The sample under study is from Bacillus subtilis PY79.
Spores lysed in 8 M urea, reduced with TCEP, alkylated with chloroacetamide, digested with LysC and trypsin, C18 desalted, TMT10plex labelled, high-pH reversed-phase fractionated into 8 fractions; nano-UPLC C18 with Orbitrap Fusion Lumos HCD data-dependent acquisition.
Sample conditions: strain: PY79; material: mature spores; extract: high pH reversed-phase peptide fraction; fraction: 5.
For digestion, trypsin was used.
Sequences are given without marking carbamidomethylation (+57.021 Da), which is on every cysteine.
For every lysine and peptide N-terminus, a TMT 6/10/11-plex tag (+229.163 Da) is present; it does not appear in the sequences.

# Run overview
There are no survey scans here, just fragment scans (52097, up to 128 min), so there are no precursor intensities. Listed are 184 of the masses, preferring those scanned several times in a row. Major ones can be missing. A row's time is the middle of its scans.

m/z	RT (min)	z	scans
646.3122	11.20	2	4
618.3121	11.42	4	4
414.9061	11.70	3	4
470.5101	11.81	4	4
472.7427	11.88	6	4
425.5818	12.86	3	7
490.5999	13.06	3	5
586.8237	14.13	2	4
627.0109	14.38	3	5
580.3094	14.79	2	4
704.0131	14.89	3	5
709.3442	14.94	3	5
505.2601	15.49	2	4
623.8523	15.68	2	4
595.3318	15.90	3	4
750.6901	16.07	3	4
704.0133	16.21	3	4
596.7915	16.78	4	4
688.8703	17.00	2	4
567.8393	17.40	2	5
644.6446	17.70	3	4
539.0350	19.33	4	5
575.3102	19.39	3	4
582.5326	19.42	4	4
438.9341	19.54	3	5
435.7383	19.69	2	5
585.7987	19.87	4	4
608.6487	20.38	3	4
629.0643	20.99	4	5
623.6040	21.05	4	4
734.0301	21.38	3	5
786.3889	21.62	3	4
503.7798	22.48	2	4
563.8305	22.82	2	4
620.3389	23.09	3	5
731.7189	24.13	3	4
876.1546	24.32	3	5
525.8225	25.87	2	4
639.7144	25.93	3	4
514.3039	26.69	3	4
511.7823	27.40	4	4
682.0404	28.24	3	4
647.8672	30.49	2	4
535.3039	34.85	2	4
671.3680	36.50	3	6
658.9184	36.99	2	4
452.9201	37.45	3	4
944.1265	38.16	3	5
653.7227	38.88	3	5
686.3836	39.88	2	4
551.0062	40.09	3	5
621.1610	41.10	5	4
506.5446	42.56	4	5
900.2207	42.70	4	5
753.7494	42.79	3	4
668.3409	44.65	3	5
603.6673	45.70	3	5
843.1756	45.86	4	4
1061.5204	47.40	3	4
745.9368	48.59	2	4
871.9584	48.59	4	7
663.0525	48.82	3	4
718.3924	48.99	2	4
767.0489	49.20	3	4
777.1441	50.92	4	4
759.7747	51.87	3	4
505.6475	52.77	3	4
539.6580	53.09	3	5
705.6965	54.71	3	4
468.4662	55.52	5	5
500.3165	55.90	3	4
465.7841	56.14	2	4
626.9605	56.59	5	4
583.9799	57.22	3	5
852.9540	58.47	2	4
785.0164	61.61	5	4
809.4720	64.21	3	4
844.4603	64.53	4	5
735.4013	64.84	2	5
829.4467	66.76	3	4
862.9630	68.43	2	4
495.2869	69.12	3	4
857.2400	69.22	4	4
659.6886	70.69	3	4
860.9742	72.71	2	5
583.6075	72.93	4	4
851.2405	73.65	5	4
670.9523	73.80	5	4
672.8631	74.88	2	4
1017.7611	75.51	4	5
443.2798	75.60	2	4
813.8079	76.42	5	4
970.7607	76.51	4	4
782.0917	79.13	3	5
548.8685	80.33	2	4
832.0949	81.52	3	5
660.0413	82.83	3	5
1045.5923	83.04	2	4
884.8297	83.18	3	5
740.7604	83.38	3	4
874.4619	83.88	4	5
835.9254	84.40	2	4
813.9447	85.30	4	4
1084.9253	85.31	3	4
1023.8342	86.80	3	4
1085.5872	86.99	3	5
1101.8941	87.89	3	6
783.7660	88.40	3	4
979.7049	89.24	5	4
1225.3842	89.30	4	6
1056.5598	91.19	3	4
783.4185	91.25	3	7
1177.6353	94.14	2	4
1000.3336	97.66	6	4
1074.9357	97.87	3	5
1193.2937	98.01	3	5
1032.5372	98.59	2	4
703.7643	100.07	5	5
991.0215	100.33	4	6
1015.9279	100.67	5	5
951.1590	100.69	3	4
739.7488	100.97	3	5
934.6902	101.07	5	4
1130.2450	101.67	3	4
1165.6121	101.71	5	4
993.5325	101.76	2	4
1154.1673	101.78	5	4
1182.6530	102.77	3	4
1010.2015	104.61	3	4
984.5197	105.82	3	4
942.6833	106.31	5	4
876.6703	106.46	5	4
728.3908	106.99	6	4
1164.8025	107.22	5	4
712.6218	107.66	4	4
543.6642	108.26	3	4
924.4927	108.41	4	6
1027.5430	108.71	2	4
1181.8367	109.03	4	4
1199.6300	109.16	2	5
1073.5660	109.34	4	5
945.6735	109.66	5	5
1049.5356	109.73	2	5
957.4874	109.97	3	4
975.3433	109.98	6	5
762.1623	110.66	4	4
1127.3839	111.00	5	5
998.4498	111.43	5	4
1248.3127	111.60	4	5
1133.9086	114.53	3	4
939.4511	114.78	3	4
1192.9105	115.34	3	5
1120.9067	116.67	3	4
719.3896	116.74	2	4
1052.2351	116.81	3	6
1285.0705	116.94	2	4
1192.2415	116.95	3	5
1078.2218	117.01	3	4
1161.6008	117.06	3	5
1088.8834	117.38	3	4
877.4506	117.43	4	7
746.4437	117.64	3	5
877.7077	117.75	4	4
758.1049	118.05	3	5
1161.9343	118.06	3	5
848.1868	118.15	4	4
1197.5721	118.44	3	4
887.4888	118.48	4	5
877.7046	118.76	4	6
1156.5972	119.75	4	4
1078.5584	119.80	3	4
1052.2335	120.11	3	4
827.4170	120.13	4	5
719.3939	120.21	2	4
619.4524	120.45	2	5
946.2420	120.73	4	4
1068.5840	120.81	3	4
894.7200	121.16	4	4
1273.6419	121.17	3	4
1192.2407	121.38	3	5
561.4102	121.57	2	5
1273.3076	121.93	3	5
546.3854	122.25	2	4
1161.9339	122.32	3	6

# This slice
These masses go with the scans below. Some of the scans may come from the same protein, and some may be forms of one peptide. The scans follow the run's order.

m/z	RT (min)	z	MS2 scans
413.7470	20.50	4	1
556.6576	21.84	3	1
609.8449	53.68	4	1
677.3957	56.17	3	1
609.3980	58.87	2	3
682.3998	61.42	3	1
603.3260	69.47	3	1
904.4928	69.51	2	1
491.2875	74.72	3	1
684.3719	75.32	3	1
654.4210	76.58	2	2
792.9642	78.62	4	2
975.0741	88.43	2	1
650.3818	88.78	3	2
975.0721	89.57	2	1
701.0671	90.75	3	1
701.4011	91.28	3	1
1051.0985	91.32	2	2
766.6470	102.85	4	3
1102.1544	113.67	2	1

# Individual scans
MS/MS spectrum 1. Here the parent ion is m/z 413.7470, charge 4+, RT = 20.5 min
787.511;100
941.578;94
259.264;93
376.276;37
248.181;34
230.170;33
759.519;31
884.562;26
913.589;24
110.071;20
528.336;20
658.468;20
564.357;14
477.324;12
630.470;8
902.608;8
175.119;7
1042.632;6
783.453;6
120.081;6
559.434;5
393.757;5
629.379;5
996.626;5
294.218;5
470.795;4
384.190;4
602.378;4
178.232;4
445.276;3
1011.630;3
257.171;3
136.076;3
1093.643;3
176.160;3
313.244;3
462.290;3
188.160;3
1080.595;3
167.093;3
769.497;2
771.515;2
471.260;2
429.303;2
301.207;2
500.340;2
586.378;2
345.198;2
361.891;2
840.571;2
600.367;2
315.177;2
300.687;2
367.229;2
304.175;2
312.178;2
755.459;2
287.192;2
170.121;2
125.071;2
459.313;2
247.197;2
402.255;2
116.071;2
Proposed peptides:
1. KAEPGM(+15.99)STK (prob. 99%)
Matched peaks: 230.170 [tag ion], 294.218 [b1++], 376.276 [y1], 459.313 [y2-H2O], 462.290 [b5-H2O++], 477.324 [y2], 559.434 [a1], 564.357 [y3], 630.470 [a2], 658.468 [b2], 759.519 [a3], 769.497 [b3-H2O], 787.511 [b3], 884.562 [b4], 913.589 [a5], 941.578 [b5]

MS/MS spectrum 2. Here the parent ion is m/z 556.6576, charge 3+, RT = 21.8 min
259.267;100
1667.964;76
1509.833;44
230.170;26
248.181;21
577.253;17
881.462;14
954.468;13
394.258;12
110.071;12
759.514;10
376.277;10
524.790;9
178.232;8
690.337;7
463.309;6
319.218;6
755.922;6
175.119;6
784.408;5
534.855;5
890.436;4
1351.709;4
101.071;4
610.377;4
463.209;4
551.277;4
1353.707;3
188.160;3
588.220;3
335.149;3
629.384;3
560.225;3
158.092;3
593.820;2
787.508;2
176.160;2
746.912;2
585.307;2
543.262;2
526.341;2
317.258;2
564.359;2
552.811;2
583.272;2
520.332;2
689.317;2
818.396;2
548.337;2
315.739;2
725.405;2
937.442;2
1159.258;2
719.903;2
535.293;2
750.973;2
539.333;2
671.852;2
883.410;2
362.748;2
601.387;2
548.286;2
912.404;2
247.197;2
Proposed peptides:
1. KAEPGM(+31.99)STK (prob. 35%)
Matched peaks: 230.170 [tag ion], 376.277 [y1], 394.258 [b3++], 552.811 [b6++], 564.359 [y3], 759.514 [a3], 784.408 [y5], 787.508 [b3], 881.462 [y6], 1667.964 [precursor]

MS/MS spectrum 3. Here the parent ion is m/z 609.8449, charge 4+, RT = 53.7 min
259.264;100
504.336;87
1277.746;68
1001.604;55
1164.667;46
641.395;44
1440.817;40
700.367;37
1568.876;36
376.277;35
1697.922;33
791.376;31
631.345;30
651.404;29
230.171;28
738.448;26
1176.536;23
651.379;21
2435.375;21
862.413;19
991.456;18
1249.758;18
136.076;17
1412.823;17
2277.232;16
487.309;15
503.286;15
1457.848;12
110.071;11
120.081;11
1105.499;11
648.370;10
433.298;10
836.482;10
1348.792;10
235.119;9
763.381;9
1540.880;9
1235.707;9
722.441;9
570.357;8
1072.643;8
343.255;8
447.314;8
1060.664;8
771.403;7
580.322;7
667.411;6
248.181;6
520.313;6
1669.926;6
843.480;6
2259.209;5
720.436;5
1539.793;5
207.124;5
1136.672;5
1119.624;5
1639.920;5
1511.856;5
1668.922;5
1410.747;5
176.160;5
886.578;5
Proposed peptides:
1. LHKLCQCAENAFQK at M+2 (prob. 85%)
Matched peaks: 110.071 [H immonium], 120.081 [F immonium], 230.171 [tag ion], 343.255 [b1], 376.277 [y1], 487.309 [y2-NH3], 504.336 [y2], 651.404 [y3], 722.441 [y4], 836.482 [y5]

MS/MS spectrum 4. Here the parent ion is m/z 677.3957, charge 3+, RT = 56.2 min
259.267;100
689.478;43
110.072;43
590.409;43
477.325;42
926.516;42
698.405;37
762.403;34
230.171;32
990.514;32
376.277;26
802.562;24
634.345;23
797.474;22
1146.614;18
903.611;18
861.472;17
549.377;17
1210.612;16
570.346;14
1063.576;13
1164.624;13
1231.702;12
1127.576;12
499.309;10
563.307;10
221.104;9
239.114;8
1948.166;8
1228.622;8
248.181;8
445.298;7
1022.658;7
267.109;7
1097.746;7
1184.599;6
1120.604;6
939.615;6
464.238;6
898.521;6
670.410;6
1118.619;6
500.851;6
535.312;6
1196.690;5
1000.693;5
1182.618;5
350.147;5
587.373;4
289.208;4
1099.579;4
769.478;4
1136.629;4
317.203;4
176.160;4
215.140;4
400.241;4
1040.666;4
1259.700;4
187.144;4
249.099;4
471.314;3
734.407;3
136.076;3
Proposed peptides:
1. SM(+15.99)VAQVEHTIVITK (prob. 99%)
Matched peaks: 110.072 [H immonium], 187.144 [int TI-CO], 215.140 [int TI], 221.104 [int HT-H2O], 230.171 [tag ion], 239.114 [int HT], 249.099 [int EH-H2O], 267.109 [int EH], 289.208 [a1], 317.203 [b1], 376.277 [y1], 400.241 [b2-CH4SO], 464.238 [b2], 477.325 [y2], 499.309 [b3-CH4SO], 535.312 [a3], 563.307 [b3], 570.346 [b4-CH4SO], 590.409 [y3], 634.345 [b4], 689.478 [y4], 698.405 [b5-CH4SO], 734.407 [a5], 762.403 [b5], 797.474 [b6-CH4SO], 802.562 [y5], 861.472 [b6], 903.611 [y6], 926.516 [b7-CH4SO], 990.514 [b7], 1022.658 [y7-H2O], 1040.666 [y7], 1063.576 [b8-CH4SO], 1099.579 [a8], 1127.576 [b8], 1164.624 [b9-CH4SO], 1210.612 [b9-H2O], 1228.622 [b9]

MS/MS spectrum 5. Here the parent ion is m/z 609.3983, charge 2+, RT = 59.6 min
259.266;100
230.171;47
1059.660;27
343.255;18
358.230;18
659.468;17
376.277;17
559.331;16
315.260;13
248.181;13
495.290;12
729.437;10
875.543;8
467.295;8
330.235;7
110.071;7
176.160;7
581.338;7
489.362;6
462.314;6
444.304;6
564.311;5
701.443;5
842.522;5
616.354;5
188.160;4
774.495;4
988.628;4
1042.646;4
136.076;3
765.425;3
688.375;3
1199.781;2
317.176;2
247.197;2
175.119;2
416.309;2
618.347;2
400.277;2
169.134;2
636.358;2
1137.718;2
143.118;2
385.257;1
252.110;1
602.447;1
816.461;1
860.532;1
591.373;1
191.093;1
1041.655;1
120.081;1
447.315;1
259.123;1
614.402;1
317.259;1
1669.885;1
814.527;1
Proposed peptides:
1. LTDGLIK (prob. 99%)
Matched peaks: 230.171 [tag ion], 315.260 [a1], 330.235 [y4++], 343.255 [b1], 376.277 [y1], 416.309 [a2], 444.304 [b2], 489.362 [y2], 559.331 [b3], 602.447 [y3], 616.354 [b4], 659.468 [y4], 701.443 [a5], 729.437 [b5], 774.495 [y5], 814.527 [a6], 842.522 [b6], 875.543 [y6]

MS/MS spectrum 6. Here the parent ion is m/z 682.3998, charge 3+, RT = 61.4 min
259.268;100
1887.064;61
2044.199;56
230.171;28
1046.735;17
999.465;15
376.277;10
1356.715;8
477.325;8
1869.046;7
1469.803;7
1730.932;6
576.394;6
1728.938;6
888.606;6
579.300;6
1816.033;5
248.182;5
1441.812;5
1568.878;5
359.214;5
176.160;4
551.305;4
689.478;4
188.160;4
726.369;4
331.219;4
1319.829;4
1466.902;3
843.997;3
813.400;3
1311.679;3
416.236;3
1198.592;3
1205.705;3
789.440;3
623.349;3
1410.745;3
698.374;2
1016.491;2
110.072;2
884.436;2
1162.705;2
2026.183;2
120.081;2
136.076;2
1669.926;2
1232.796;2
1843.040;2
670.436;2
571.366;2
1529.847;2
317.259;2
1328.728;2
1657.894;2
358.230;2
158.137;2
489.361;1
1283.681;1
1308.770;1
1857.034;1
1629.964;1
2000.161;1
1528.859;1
Proposed peptides:
1. EGYFSADKLVTK (prob. 99%)
Matched peaks: 120.081 [F immonium], 136.076 [Y immonium], 230.171 [tag ion], 331.219 [a1], 359.214 [b1], 376.277 [y1], 416.236 [b2], 477.325 [y2], 551.305 [a3], 576.394 [y3], 579.300 [b3], 689.478 [y4], 698.374 [a4], 726.369 [b4], 813.400 [b5], 843.997 [y11++], 884.436 [b6], 999.465 [b7], 1046.735 [y5], 1232.796 [y7], 1319.829 [y8], 1328.728 [a8], 1356.715 [b8], 1441.812 [a9], 1466.902 [y9], 1469.803 [b9], 1568.878 [b10], 1629.964 [y10], 1669.926 [b11]

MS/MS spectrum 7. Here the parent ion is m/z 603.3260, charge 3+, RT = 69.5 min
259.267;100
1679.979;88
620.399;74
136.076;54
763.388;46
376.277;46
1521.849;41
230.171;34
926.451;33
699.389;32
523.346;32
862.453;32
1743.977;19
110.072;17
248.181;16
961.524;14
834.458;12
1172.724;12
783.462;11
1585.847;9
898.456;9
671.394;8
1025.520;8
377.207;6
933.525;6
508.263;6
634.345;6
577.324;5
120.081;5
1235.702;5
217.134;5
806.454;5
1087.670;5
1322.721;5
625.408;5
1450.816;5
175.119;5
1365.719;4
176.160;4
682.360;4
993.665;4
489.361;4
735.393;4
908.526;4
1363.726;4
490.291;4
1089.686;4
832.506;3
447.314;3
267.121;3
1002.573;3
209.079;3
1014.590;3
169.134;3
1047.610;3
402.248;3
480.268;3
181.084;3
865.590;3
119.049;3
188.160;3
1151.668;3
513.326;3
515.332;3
Proposed peptides:
1. M(+15.99)ISGEYVYPFK (prob. 99%)
Matched peaks: 120.081 [F immonium], 136.076 [Y immonium], 230.171 [tag ion], 376.277 [y1], 377.207 [b1], 490.291 [b2], 513.326 [b3-CH4SO], 523.346 [y2], 577.324 [b3], 620.399 [y3], 634.345 [b4], 699.389 [b5-CH4SO], 735.393 [a5], 763.388 [b5], 783.462 [y4], 862.453 [b6-CH4SO], 898.456 [a6], 926.451 [b6], 961.524 [b7-CH4SO], 1025.520 [b7]

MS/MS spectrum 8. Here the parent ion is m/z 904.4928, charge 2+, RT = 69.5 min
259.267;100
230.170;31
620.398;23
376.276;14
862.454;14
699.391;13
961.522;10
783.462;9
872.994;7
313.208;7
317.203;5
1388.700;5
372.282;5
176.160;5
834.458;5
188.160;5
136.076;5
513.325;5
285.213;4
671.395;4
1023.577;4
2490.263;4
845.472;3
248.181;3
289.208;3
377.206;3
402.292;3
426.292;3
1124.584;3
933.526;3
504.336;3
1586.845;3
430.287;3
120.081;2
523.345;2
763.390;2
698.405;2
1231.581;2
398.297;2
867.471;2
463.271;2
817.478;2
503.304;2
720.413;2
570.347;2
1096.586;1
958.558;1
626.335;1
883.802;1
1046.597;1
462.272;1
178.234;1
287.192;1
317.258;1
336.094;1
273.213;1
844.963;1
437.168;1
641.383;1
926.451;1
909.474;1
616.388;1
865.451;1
Same neutral mass as scan 7, at another charge and at about the same time. Recurring here: that scan's b1, b5, b6, y1, y2, y3 and y4.
Proposed peptides:
1. M(+15.99)ISGEYVYPFK (prob. 99%)
Matched peaks: 120.081 [F immonium], 136.076 [Y immonium], 230.170 [tag ion], 376.276 [y1], 377.206 [b1], 426.292 [b2-CH4SO], 513.325 [b3-CH4SO], 523.345 [y2], 570.347 [b4-CH4SO], 620.398 [y3], 699.391 [b5-CH4SO], 763.390 [b5], 783.462 [y4], 862.454 [b6-CH4SO], 926.451 [b6], 961.522 [b7-CH4SO], 1124.584 [b8-CH4SO]

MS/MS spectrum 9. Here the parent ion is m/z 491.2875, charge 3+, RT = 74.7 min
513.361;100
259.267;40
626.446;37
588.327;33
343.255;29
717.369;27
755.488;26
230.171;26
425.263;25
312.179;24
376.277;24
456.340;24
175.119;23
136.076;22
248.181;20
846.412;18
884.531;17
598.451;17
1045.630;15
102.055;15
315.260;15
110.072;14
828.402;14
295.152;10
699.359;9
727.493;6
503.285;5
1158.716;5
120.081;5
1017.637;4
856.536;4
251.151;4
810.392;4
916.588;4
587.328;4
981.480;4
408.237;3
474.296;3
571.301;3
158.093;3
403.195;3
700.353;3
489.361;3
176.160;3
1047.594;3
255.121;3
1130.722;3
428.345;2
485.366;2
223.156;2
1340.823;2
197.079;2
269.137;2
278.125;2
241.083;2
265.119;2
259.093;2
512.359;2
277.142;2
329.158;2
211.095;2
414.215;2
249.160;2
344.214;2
Proposed peptides:
1. ILGLEEYLHR (prob. 99%)
Matched peaks: 102.055 [E immonium], 110.072 [H immonium], 136.076 [Y immonium], 158.093 [y1-NH3], 175.119 [y1], 223.156 [int LH-CO], 230.171 [tag ion], 241.083 [int EE-H2O], 251.151 [int LH], 259.093 [int EE], 295.152 [y2-NH3], 312.179 [y2], 315.260 [a1], 343.255 [b1], 408.237 [y3-NH3], 414.215 [int YLH], 425.263 [y3], 428.345 [a2], 456.340 [b2], 485.366 [a3], 513.361 [b3], 571.301 [y4-NH3], 588.327 [y4], 598.451 [a4], 626.446 [b4], 699.359 [y5-H2O], 717.369 [y5], 727.493 [a5], 755.488 [b5], 828.402 [y6-H2O], 846.412 [y6], 856.536 [a6], 884.531 [b6], 1047.594 [b7]

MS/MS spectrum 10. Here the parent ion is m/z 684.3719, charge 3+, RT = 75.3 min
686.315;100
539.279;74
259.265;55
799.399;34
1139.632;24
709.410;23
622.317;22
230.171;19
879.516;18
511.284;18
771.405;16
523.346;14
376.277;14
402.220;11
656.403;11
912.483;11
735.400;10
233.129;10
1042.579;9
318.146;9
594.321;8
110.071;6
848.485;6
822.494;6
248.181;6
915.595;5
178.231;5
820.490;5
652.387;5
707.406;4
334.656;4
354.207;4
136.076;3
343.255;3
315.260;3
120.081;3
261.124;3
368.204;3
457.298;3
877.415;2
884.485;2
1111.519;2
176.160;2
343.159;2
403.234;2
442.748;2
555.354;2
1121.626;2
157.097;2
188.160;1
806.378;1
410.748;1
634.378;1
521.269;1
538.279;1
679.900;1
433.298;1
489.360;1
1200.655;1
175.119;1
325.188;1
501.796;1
Proposed peptides:
1. GDHM(+15.99)LLPYGLGEFK (prob. 99%)
Matched peaks: 110.071 [H immonium], 120.081 [F immonium], 136.076 [Y immonium], 230.171 [tag ion], 233.129 [int PY-CO], 261.124 [int PY], 318.146 [int PYG], 334.656 [b4-H2O++], 376.277 [y1], 402.220 [b2], 403.234 [y5-NH3++], 511.284 [a3], 521.269 [b3-H2O], 523.346 [y2], 539.279 [b3], 622.317 [b4-CH4SO], 634.378 [y3-H2O], 652.387 [y3], 686.315 [b4], 709.410 [y4], 735.400 [b5-CH4SO], 771.405 [a5], 799.399 [b5], 822.494 [y5], 848.485 [b6-CH4SO], 879.516 [y6], 884.485 [a6], 912.483 [b6], 1042.579 [y7], 1121.626 [y8-H2O], 1139.632 [y8]

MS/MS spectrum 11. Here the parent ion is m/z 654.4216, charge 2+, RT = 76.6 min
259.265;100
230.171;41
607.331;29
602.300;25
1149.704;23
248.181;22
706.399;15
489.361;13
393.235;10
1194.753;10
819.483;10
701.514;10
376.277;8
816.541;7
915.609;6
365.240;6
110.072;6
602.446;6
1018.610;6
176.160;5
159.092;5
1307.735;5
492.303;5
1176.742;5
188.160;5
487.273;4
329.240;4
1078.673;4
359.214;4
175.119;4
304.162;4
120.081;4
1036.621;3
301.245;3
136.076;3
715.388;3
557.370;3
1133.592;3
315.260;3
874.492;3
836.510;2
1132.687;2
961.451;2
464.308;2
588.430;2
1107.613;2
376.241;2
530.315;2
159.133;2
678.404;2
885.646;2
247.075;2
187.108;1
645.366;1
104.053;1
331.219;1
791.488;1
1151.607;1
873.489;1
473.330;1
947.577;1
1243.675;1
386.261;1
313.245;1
Proposed peptides: unknown

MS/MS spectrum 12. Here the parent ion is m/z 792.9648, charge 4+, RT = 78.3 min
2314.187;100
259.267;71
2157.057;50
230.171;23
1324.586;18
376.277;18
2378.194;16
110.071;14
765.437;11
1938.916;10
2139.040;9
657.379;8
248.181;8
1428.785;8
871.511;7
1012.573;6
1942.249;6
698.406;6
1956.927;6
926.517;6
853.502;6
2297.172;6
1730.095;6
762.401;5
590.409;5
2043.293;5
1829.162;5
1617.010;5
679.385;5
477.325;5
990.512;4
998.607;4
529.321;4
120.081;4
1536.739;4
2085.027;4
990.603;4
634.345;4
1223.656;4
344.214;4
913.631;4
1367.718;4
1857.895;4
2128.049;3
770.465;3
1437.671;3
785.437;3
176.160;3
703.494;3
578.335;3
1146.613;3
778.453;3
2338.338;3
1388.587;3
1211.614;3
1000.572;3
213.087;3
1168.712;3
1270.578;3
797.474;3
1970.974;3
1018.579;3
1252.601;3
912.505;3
Compared with scan 4, the neutral mass is about 1138.66 Da heavier. Shared peaks include that scan's b4, b5, b7, y1, y2 and y3.
Proposed peptides:
1. SM(+15.99)VAQVEHTIVITKDEPIILTK (prob. 90%)
Matched peaks: 110.071 [H immonium], 230.171 [tag ion], 376.277 [y1], 477.325 [y2], 590.409 [y3], 634.345 [b4], 698.406 [b5-CH4SO], 703.494 [y4], 762.401 [b5], 797.474 [b6-CH4SO], 913.631 [y6], 926.517 [b7-CH4SO], 990.512 [b7]
Another precursor seems to contribute: EAVQITFHPDVFPYEK, charge 3, m/z 793.43; its peaks: 529.321 [b3], 657.379 [b4], 765.437 [y4], 770.465 [b5], 871.511 [b6], 912.505 [y5], 1018.579 [b7], 1223.656 [y8], 1367.718 [b10]

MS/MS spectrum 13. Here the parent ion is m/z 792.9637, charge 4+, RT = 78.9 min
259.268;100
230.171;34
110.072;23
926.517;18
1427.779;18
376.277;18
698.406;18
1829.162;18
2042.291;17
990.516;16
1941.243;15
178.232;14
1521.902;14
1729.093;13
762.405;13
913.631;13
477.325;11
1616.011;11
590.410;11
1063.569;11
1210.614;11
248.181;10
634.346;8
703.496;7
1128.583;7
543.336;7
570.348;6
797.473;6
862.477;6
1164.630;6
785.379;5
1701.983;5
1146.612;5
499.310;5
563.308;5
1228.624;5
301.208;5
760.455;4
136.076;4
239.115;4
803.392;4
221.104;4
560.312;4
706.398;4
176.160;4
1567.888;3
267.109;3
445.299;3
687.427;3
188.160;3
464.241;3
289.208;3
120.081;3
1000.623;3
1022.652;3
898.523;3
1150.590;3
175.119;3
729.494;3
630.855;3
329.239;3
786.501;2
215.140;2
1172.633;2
Same precursor as scan 12. Recurring here: that scan's b4, b5, b7, y1, y2, y3, y4 and y6.
Proposed peptides:
1. SM(+15.99)VAQVEHTIVITKDEPIILTK (prob. 90%)
Matched peaks: 110.072 [H immonium], 230.171 [tag ion], 289.208 [a1], 376.277 [y1], 464.241 [b2], 477.325 [y2], 499.310 [b3-CH4SO], 563.308 [b3], 570.348 [y8-H2O++], 590.410 [y3], 634.346 [b4], 687.427 [int ITKD], 698.406 [b5-CH4SO], 703.496 [y4], 762.405 [b5], 797.473 [b6-CH4SO], 913.631 [y6], 926.517 [b7-CH4SO], 990.516 [b7], 1164.630 [b9-CH4SO], 1210.614 [b9-H2O], 1228.624 [b9], 1616.011 [y10], 1729.093 [y11], 1941.243 [y13], 2042.291 [y14]

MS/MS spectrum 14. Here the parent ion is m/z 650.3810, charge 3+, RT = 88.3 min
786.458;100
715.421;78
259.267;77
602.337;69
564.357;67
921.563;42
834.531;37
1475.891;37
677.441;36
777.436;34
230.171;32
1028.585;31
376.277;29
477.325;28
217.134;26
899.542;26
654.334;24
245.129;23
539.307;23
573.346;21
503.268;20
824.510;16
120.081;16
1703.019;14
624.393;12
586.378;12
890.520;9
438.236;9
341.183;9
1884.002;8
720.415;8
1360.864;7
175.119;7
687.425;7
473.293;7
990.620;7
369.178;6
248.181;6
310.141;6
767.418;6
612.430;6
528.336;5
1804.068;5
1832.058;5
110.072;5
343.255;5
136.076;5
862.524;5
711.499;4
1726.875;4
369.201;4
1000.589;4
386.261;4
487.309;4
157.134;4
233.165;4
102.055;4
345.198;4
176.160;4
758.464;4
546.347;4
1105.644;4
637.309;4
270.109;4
Proposed peptides:
1. N(+0.98)GTVIALEPFISTK (prob. 99%)
Matched peaks: 102.055 [E immonium], 120.081 [F immonium], 217.134 [int PF-CO], 230.171 [tag ion], 245.129 [int PF], 345.198 [b1], 376.277 [y1], 477.325 [y2], 503.268 [b3], 546.347 [y3-H2O], 564.357 [y3], 573.346 [y8-H2O++], 602.337 [b4], 677.441 [y4], 687.425 [a5], 715.421 [b5], 758.464 [a6], 786.458 [b6], 824.510 [y5], 899.542 [b7], 921.563 [y6], 1000.589 [a8], 1028.585 [b8]

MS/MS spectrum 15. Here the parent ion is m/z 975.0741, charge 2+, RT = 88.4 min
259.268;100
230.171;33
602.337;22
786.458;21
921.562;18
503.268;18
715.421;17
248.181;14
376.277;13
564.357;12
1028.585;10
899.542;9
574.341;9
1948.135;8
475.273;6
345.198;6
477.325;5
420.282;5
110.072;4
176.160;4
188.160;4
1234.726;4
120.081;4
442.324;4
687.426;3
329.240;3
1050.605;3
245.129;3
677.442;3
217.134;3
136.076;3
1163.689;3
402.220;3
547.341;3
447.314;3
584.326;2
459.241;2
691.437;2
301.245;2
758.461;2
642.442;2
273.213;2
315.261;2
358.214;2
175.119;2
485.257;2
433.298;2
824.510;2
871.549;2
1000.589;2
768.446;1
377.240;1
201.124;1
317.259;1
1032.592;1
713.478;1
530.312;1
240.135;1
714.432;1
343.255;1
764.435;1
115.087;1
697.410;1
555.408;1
Same neutral mass as scan 14, in a different charge state and at about the same time. Recurring here: scan 14's b7, b8, y1, y2, y3, y4, y5 and y6.
Proposed peptides:
1. N(+0.98)GTVIALEPFISTK (prob. 99%)
Matched peaks: 120.081 [F immonium], 201.124 [int TV], 217.134 [int PF-CO], 230.171 [tag ion], 245.129 [int PF], 345.198 [b1], 358.214 [int PFI], 376.277 [y1], 402.220 [b2], 475.273 [a3], 477.325 [y2], 485.257 [b3-H2O], 503.268 [b3], 564.357 [y3], 574.341 [a4], 584.326 [b4-H2O], 602.337 [b4], 677.442 [y4], 687.426 [a5], 697.410 [b5-H2O], 715.421 [b5], 758.461 [a6], 768.446 [b6-H2O], 786.458 [b6], 824.510 [y5], 871.549 [a7], 899.542 [b7], 921.562 [y6], 1000.589 [a8], 1028.585 [b8], 1032.592 [y7-H2O], 1050.605 [y7], 1163.689 [y8], 1234.726 [y9]

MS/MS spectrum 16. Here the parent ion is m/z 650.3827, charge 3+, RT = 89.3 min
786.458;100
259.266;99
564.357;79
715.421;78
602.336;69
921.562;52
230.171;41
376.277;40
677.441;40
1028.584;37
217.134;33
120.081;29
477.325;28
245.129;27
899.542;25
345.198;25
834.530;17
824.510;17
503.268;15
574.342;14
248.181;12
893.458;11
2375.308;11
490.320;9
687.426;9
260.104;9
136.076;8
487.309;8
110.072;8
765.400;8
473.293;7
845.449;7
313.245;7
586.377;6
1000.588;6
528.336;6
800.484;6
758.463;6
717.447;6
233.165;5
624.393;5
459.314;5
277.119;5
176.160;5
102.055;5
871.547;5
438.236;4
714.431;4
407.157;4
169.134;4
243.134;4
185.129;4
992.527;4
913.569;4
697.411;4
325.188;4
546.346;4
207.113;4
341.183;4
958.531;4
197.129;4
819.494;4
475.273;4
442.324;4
Same precursor as scan 14. The peaks in common include that scan's b7, b8, y1, y2, y3, y4, y5 and y6.
Proposed peptides:
1. N(+0.98)GTVIALEPFISTK (prob. 99%)
Matched peaks: 102.055 [E immonium], 120.081 [F immonium], 185.129 [int IA], 217.134 [int PF-CO], 230.171 [tag ion], 243.134 [int LE], 245.129 [int PF], 345.198 [b1], 376.277 [y1], 459.314 [y2-H2O], 475.273 [a3], 477.325 [y2], 503.268 [b3], 546.346 [y3-H2O], 564.357 [y3], 574.342 [a4], 602.336 [b4], 677.441 [y4], 687.426 [a5], 697.411 [b5-H2O], 715.421 [b5], 758.463 [a6], 786.458 [b6], 824.510 [y5], 871.547 [a7], 899.542 [b7], 921.562 [y6], 1000.588 [a8], 1028.584 [b8]

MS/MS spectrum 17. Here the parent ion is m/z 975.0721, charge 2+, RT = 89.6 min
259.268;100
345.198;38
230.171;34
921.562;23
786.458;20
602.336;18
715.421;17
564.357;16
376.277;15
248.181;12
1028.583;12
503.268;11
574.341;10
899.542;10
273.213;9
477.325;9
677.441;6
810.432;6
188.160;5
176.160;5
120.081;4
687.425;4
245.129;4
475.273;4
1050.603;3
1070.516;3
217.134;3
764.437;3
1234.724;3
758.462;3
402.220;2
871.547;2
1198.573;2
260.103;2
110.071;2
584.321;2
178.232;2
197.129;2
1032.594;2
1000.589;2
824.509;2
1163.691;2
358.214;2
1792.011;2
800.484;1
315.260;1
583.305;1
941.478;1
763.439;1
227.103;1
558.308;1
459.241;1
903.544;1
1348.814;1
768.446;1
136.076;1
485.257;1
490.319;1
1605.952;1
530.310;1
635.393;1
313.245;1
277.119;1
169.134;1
Same neutral mass as scan 16, at another charge and at about the same time. Shared peaks include that scan's b7, b8, y1, y2, y3, y4, y5 and y6.
Proposed peptides:
1. N(+0.98)GTVIALEPFISTK (prob. 99%)
Matched peaks: 120.081 [F immonium], 217.134 [int PF-CO], 227.103 [int EP], 230.171 [tag ion], 245.129 [int PF], 345.198 [b1], 358.214 [int PFI], 376.277 [y1], 402.220 [b2], 475.273 [a3], 477.325 [y2], 485.257 [b3-H2O], 503.268 [b3], 564.357 [y3], 574.341 [a4], 584.321 [b4-H2O], 602.336 [b4], 677.441 [y4], 687.425 [a5], 715.421 [b5], 758.462 [a6], 768.446 [b6-H2O], 786.458 [b6], 824.509 [y5], 871.547 [a7], 899.542 [b7], 903.544 [y6-H2O], 921.562 [y6], 1000.589 [a8], 1028.583 [b8], 1032.594 [y7-H2O], 1050.603 [y7], 1163.691 [y8], 1234.724 [y9]

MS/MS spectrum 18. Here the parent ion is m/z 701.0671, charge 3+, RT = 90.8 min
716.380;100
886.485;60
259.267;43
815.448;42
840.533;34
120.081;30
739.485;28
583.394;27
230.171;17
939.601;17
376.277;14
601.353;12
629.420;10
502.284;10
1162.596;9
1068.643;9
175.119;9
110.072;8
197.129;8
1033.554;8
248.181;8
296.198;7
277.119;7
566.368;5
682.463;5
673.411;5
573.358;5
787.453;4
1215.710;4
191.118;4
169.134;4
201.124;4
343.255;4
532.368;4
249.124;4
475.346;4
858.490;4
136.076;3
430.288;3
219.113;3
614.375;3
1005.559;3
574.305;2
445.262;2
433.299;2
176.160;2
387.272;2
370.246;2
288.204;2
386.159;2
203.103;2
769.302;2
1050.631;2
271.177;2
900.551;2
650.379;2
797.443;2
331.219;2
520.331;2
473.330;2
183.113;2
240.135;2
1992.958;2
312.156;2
Proposed peptides:
1. TGGGVDVAFEVTGVPVVLR (prob. 99%)
Matched peaks: 120.081 [F immonium], 169.134 [int VP-CO], 175.119 [y1], 183.113 [int VT-H2O], 191.118 [int AF-CO], 197.129 [int VP], 201.124 [int VT], 219.113 [int AF], 230.171 [tag ion], 249.124 [int FE-CO], 271.177 [y2-NH3], 277.119 [int FE], 288.204 [y2], 296.198 [int VPV], 331.219 [b1], 370.246 [y7++], 387.272 [y3], 445.262 [b3], 502.284 [b4], 566.368 [y5-NH3], 573.358 [a5], 583.394 [y5], 601.353 [b5], 682.463 [y6], 716.380 [b6], 739.485 [y7], 787.453 [a7], 797.443 [b7-H2O], 815.448 [b7], 840.533 [y8], 858.490 [a8], 886.485 [b8], 939.601 [y9], 1005.559 [a9], 1033.554 [b9], 1050.631 [y10-H2O], 1068.643 [y10], 1162.596 [b10], 1215.710 [y11]

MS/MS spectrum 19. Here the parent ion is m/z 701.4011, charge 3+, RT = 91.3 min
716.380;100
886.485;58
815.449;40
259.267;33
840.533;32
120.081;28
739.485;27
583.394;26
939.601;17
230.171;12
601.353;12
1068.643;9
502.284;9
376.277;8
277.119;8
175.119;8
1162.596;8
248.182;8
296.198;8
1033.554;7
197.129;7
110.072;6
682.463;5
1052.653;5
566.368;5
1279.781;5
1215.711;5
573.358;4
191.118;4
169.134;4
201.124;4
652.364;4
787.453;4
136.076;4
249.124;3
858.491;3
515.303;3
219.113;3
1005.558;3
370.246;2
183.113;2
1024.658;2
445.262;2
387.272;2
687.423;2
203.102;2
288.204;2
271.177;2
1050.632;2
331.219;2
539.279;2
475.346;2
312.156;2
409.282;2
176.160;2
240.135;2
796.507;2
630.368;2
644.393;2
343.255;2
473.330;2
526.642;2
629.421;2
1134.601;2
Proposed peptides:
1. TGGGVDVAFEVTGVPVVLR at M+1 (prob. 99%)
Matched peaks: 120.081 [F immonium], 169.134 [int VP-CO], 175.119 [y1], 183.113 [int VT-H2O], 191.118 [int AF-CO], 197.129 [int VP], 201.124 [int VT], 219.113 [int AF], 230.171 [tag ion], 249.124 [int FE-CO], 271.177 [y2-NH3], 277.119 [int FE], 288.204 [y2], 296.198 [int VPV], 331.219 [b1], 370.246 [y7++], 387.272 [y3], 409.282 [int PVVL], 445.262 [b3], 502.284 [b4], 566.368 [y5-NH3], 573.358 [a5], 583.394 [y5], 601.353 [b5], 682.463 [y6], 716.380 [b6], 739.485 [y7], 787.453 [a7], 815.449 [b7], 840.533 [y8], 858.491 [a8], 886.485 [b8], 939.601 [y9], 1005.558 [a9], 1033.554 [b9], 1050.632 [y10-H2O], 1068.643 [y10], 1134.601 [a10], 1162.596 [b10], 1215.711 [y11]

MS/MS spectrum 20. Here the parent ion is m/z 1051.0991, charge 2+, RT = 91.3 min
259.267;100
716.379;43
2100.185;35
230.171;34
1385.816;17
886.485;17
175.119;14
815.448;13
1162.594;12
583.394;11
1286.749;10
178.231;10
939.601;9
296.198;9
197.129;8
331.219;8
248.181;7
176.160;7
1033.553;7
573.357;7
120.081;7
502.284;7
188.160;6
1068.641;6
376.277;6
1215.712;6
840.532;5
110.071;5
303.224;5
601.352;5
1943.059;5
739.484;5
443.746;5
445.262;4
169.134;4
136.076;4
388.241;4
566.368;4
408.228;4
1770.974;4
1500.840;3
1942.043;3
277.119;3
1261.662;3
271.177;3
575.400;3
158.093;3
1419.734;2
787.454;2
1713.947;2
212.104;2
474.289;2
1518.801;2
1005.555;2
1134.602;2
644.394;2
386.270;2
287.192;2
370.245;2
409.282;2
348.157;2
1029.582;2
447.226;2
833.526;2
Same neutral mass as scan 18, in a different charge state. Recurring here: scan 18's b10, y1, y5, y7, y8, y9, y10 and y11.
Proposed peptides:
1. TGGGVDVAFEVTGVPVVLR (prob. 99%)
Matched peaks: 120.081 [F immonium], 158.093 [y1-NH3], 169.134 [int VP-CO], 175.119 [y1], 197.129 [int VP], 230.171 [tag ion], 271.177 [y2-NH3], 277.119 [int FE], 296.198 [int VPV], 303.224 [a1], 331.219 [b1], 348.157 [int AFE], 370.245 [y3-NH3], 388.241 [b2], 409.282 [int PVVL], 445.262 [b3], 447.226 [int VAFE], 474.289 [a4], 502.284 [b4], 566.368 [y5-NH3], 573.357 [a5], 583.394 [y5], 601.352 [b5], 716.379 [b6], 739.484 [y7], 787.454 [a7], 815.448 [b7], 840.532 [y8], 886.485 [b8], 939.601 [y9], 1005.555 [a9], 1033.553 [b9], 1068.641 [y10], 1134.602 [a10], 1162.594 [b10], 1215.712 [y11], 1261.662 [b11], 1286.749 [y12], 1385.816 [y13], 1419.734 [b13], 1500.840 [y14], 1518.801 [b14], 1713.947 [y17], 1770.974 [y18]

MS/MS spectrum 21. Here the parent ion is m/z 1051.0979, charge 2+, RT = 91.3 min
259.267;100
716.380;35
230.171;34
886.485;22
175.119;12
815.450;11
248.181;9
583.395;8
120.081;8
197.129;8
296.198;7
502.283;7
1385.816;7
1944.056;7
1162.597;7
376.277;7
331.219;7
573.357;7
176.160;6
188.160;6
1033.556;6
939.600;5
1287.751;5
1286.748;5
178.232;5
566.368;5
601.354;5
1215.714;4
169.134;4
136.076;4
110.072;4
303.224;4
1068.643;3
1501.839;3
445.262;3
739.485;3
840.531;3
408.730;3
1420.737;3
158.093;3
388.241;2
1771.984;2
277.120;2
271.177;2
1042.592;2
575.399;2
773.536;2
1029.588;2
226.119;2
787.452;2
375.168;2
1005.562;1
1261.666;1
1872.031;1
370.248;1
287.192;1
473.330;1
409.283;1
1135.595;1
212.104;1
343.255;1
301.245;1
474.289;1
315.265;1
The same neutral mass as scan 18, in a different charge state. Recurring here: scan 18's b10, y1, y5, y7, y8, y9, y10 and y11.
Proposed peptides:
1. TGGGVDVAFEVTGVPVVLR (prob. 99%)
Matched peaks: 120.081 [F immonium], 158.093 [y1-NH3], 169.134 [int VP-CO], 175.119 [y1], 197.129 [int VP], 230.171 [tag ion], 271.177 [y2-NH3], 277.120 [int FE], 296.198 [int VPV], 303.224 [a1], 331.219 [b1], 370.248 [y3-NH3], 388.241 [b2], 409.283 [int PVVL], 445.262 [b3], 474.289 [a4], 502.283 [b4], 566.368 [y5-NH3], 573.357 [a5], 583.395 [y5], 601.354 [b5], 716.380 [b6], 739.485 [y7], 787.452 [a7], 815.450 [b7], 840.531 [y8], 886.485 [b8], 939.600 [y9], 1005.562 [a9], 1033.556 [b9], 1042.592 [precursor-NH3++], 1068.643 [y10], 1162.597 [b10], 1215.714 [y11], 1261.666 [b11], 1286.748 [y12], 1287.751 [y12 13C], 1385.816 [y13]

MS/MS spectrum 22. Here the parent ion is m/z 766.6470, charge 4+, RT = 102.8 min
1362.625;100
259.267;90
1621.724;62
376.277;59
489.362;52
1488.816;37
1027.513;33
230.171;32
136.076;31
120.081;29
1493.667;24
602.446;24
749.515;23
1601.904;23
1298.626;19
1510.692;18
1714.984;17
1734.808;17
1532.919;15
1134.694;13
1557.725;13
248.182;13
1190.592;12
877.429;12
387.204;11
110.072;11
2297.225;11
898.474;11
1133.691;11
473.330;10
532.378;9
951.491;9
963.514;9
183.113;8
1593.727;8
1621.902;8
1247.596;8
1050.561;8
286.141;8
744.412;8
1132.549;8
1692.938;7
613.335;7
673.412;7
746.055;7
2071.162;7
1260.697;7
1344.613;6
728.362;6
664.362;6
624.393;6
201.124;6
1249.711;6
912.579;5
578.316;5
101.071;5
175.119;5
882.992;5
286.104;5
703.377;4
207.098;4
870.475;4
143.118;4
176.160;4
Proposed peptides: no peptide assigned

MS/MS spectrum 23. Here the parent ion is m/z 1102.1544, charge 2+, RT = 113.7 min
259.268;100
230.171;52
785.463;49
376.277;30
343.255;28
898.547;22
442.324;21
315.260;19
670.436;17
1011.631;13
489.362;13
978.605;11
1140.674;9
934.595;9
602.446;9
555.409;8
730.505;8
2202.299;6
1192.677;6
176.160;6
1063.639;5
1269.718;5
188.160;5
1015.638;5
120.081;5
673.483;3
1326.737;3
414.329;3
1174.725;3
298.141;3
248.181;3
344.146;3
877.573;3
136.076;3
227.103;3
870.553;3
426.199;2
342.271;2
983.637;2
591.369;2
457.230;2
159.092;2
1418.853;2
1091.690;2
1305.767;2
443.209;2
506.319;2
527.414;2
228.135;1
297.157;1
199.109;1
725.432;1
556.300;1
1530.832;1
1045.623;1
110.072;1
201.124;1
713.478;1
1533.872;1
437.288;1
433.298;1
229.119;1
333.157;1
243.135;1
Proposed peptides:
1. IVLDDLIEEGFGALIK (prob. 99%)
Matched peaks: 120.081 [F immonium], 201.124 [int LD-CO], 229.119 [int LD], 230.171 [tag ion], 243.135 [int IE], 315.260 [a1], 333.157 [int GFGA], 343.255 [b1], 344.146 [int LDD], 376.277 [y1], 414.329 [a2], 442.324 [b2], 457.230 [int LDDL], 489.362 [y2], 527.414 [a3], 555.409 [b3], 602.446 [y3], 670.436 [b4], 673.483 [y4], 713.478 [y5-NH3], 730.505 [y5], 785.463 [b5], 870.553 [a6], 877.573 [y6], 898.547 [b6], 934.595 [y7], 983.637 [a7], 1011.631 [b7], 1045.623 [y8-H2O], 1063.639 [y8], 1140.674 [b8], 1192.677 [y9], 1269.718 [b9], 1305.767 [y10], 1326.737 [b10], 1418.853 [y11], 1530.832 [b12], 1533.872 [y12]

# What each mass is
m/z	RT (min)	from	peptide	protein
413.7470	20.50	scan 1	KAEPGM(+15.99)STK	mapB
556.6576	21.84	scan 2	KAEPGM(+31.99)STK (only a guess)	mapB, if the peptide is right
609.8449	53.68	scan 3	LHKLCQCAENAFQK at M+2	mapB
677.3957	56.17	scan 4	SM(+15.99)VAQVEHTIVITK	mapB
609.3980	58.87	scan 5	LTDGLIK	msmX
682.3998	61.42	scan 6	EGYFSADKLVTK	bdhA
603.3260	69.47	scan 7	M(+15.99)ISGEYVYPFK	manA
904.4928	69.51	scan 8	M(+15.99)ISGEYVYPFK	manA
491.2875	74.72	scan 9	ILGLEEYLHR	msmX
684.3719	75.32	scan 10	GDHM(+15.99)LLPYGLGEFK	manA
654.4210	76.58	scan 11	no label	-
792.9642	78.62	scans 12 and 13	SM(+15.99)VAQVEHTIVITKDEPIILTK	mapB
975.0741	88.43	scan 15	N(+0.98)GTVIALEPFISTK	mapB
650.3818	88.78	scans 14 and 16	N(+0.98)GTVIALEPFISTK	mapB
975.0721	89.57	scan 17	N(+0.98)GTVIALEPFISTK	mapB
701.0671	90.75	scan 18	TGGGVDVAFEVTGVPVVLR	bdhA
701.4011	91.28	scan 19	TGGGVDVAFEVTGVPVVLR at M+1	bdhA
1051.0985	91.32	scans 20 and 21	TGGGVDVAFEVTGVPVVLR	bdhA
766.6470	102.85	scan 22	no label	-
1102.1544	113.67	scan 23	IVLDDLIEEGFGALIK	bdhA

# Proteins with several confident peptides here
- Scans 1, 3, 4, 12, 13, 14, 15, 16 and 17: 5 peptides of Methionine aminopeptidase 2 (mapB, O34484). These scans cover residues 29-37, 119-132, 195-208 and 227-248 of its 249 residues. Scan 2 may belong here too.
- Scans 5 and 9: 2 peptides of Oligosaccharides import ATP-binding protein MsmX (msmX, P94360). These scans cover residues 121-130 and 247-253 of its 365 residues.
- Scans 6, 18, 19, 20, 21 and 23: 3 peptides of (R,R)-butanediol dehydrogenase (bdhA, O34788). These scans cover residues 233-251, 306-317 and 319-334 of its 346 residues.
- Scans 7, 8 and 10: 2 peptides of Mannose-6-phosphate isomerase ManA (manA, O31646). These scans cover residues 278-288 and 290-303 of its 315 residues.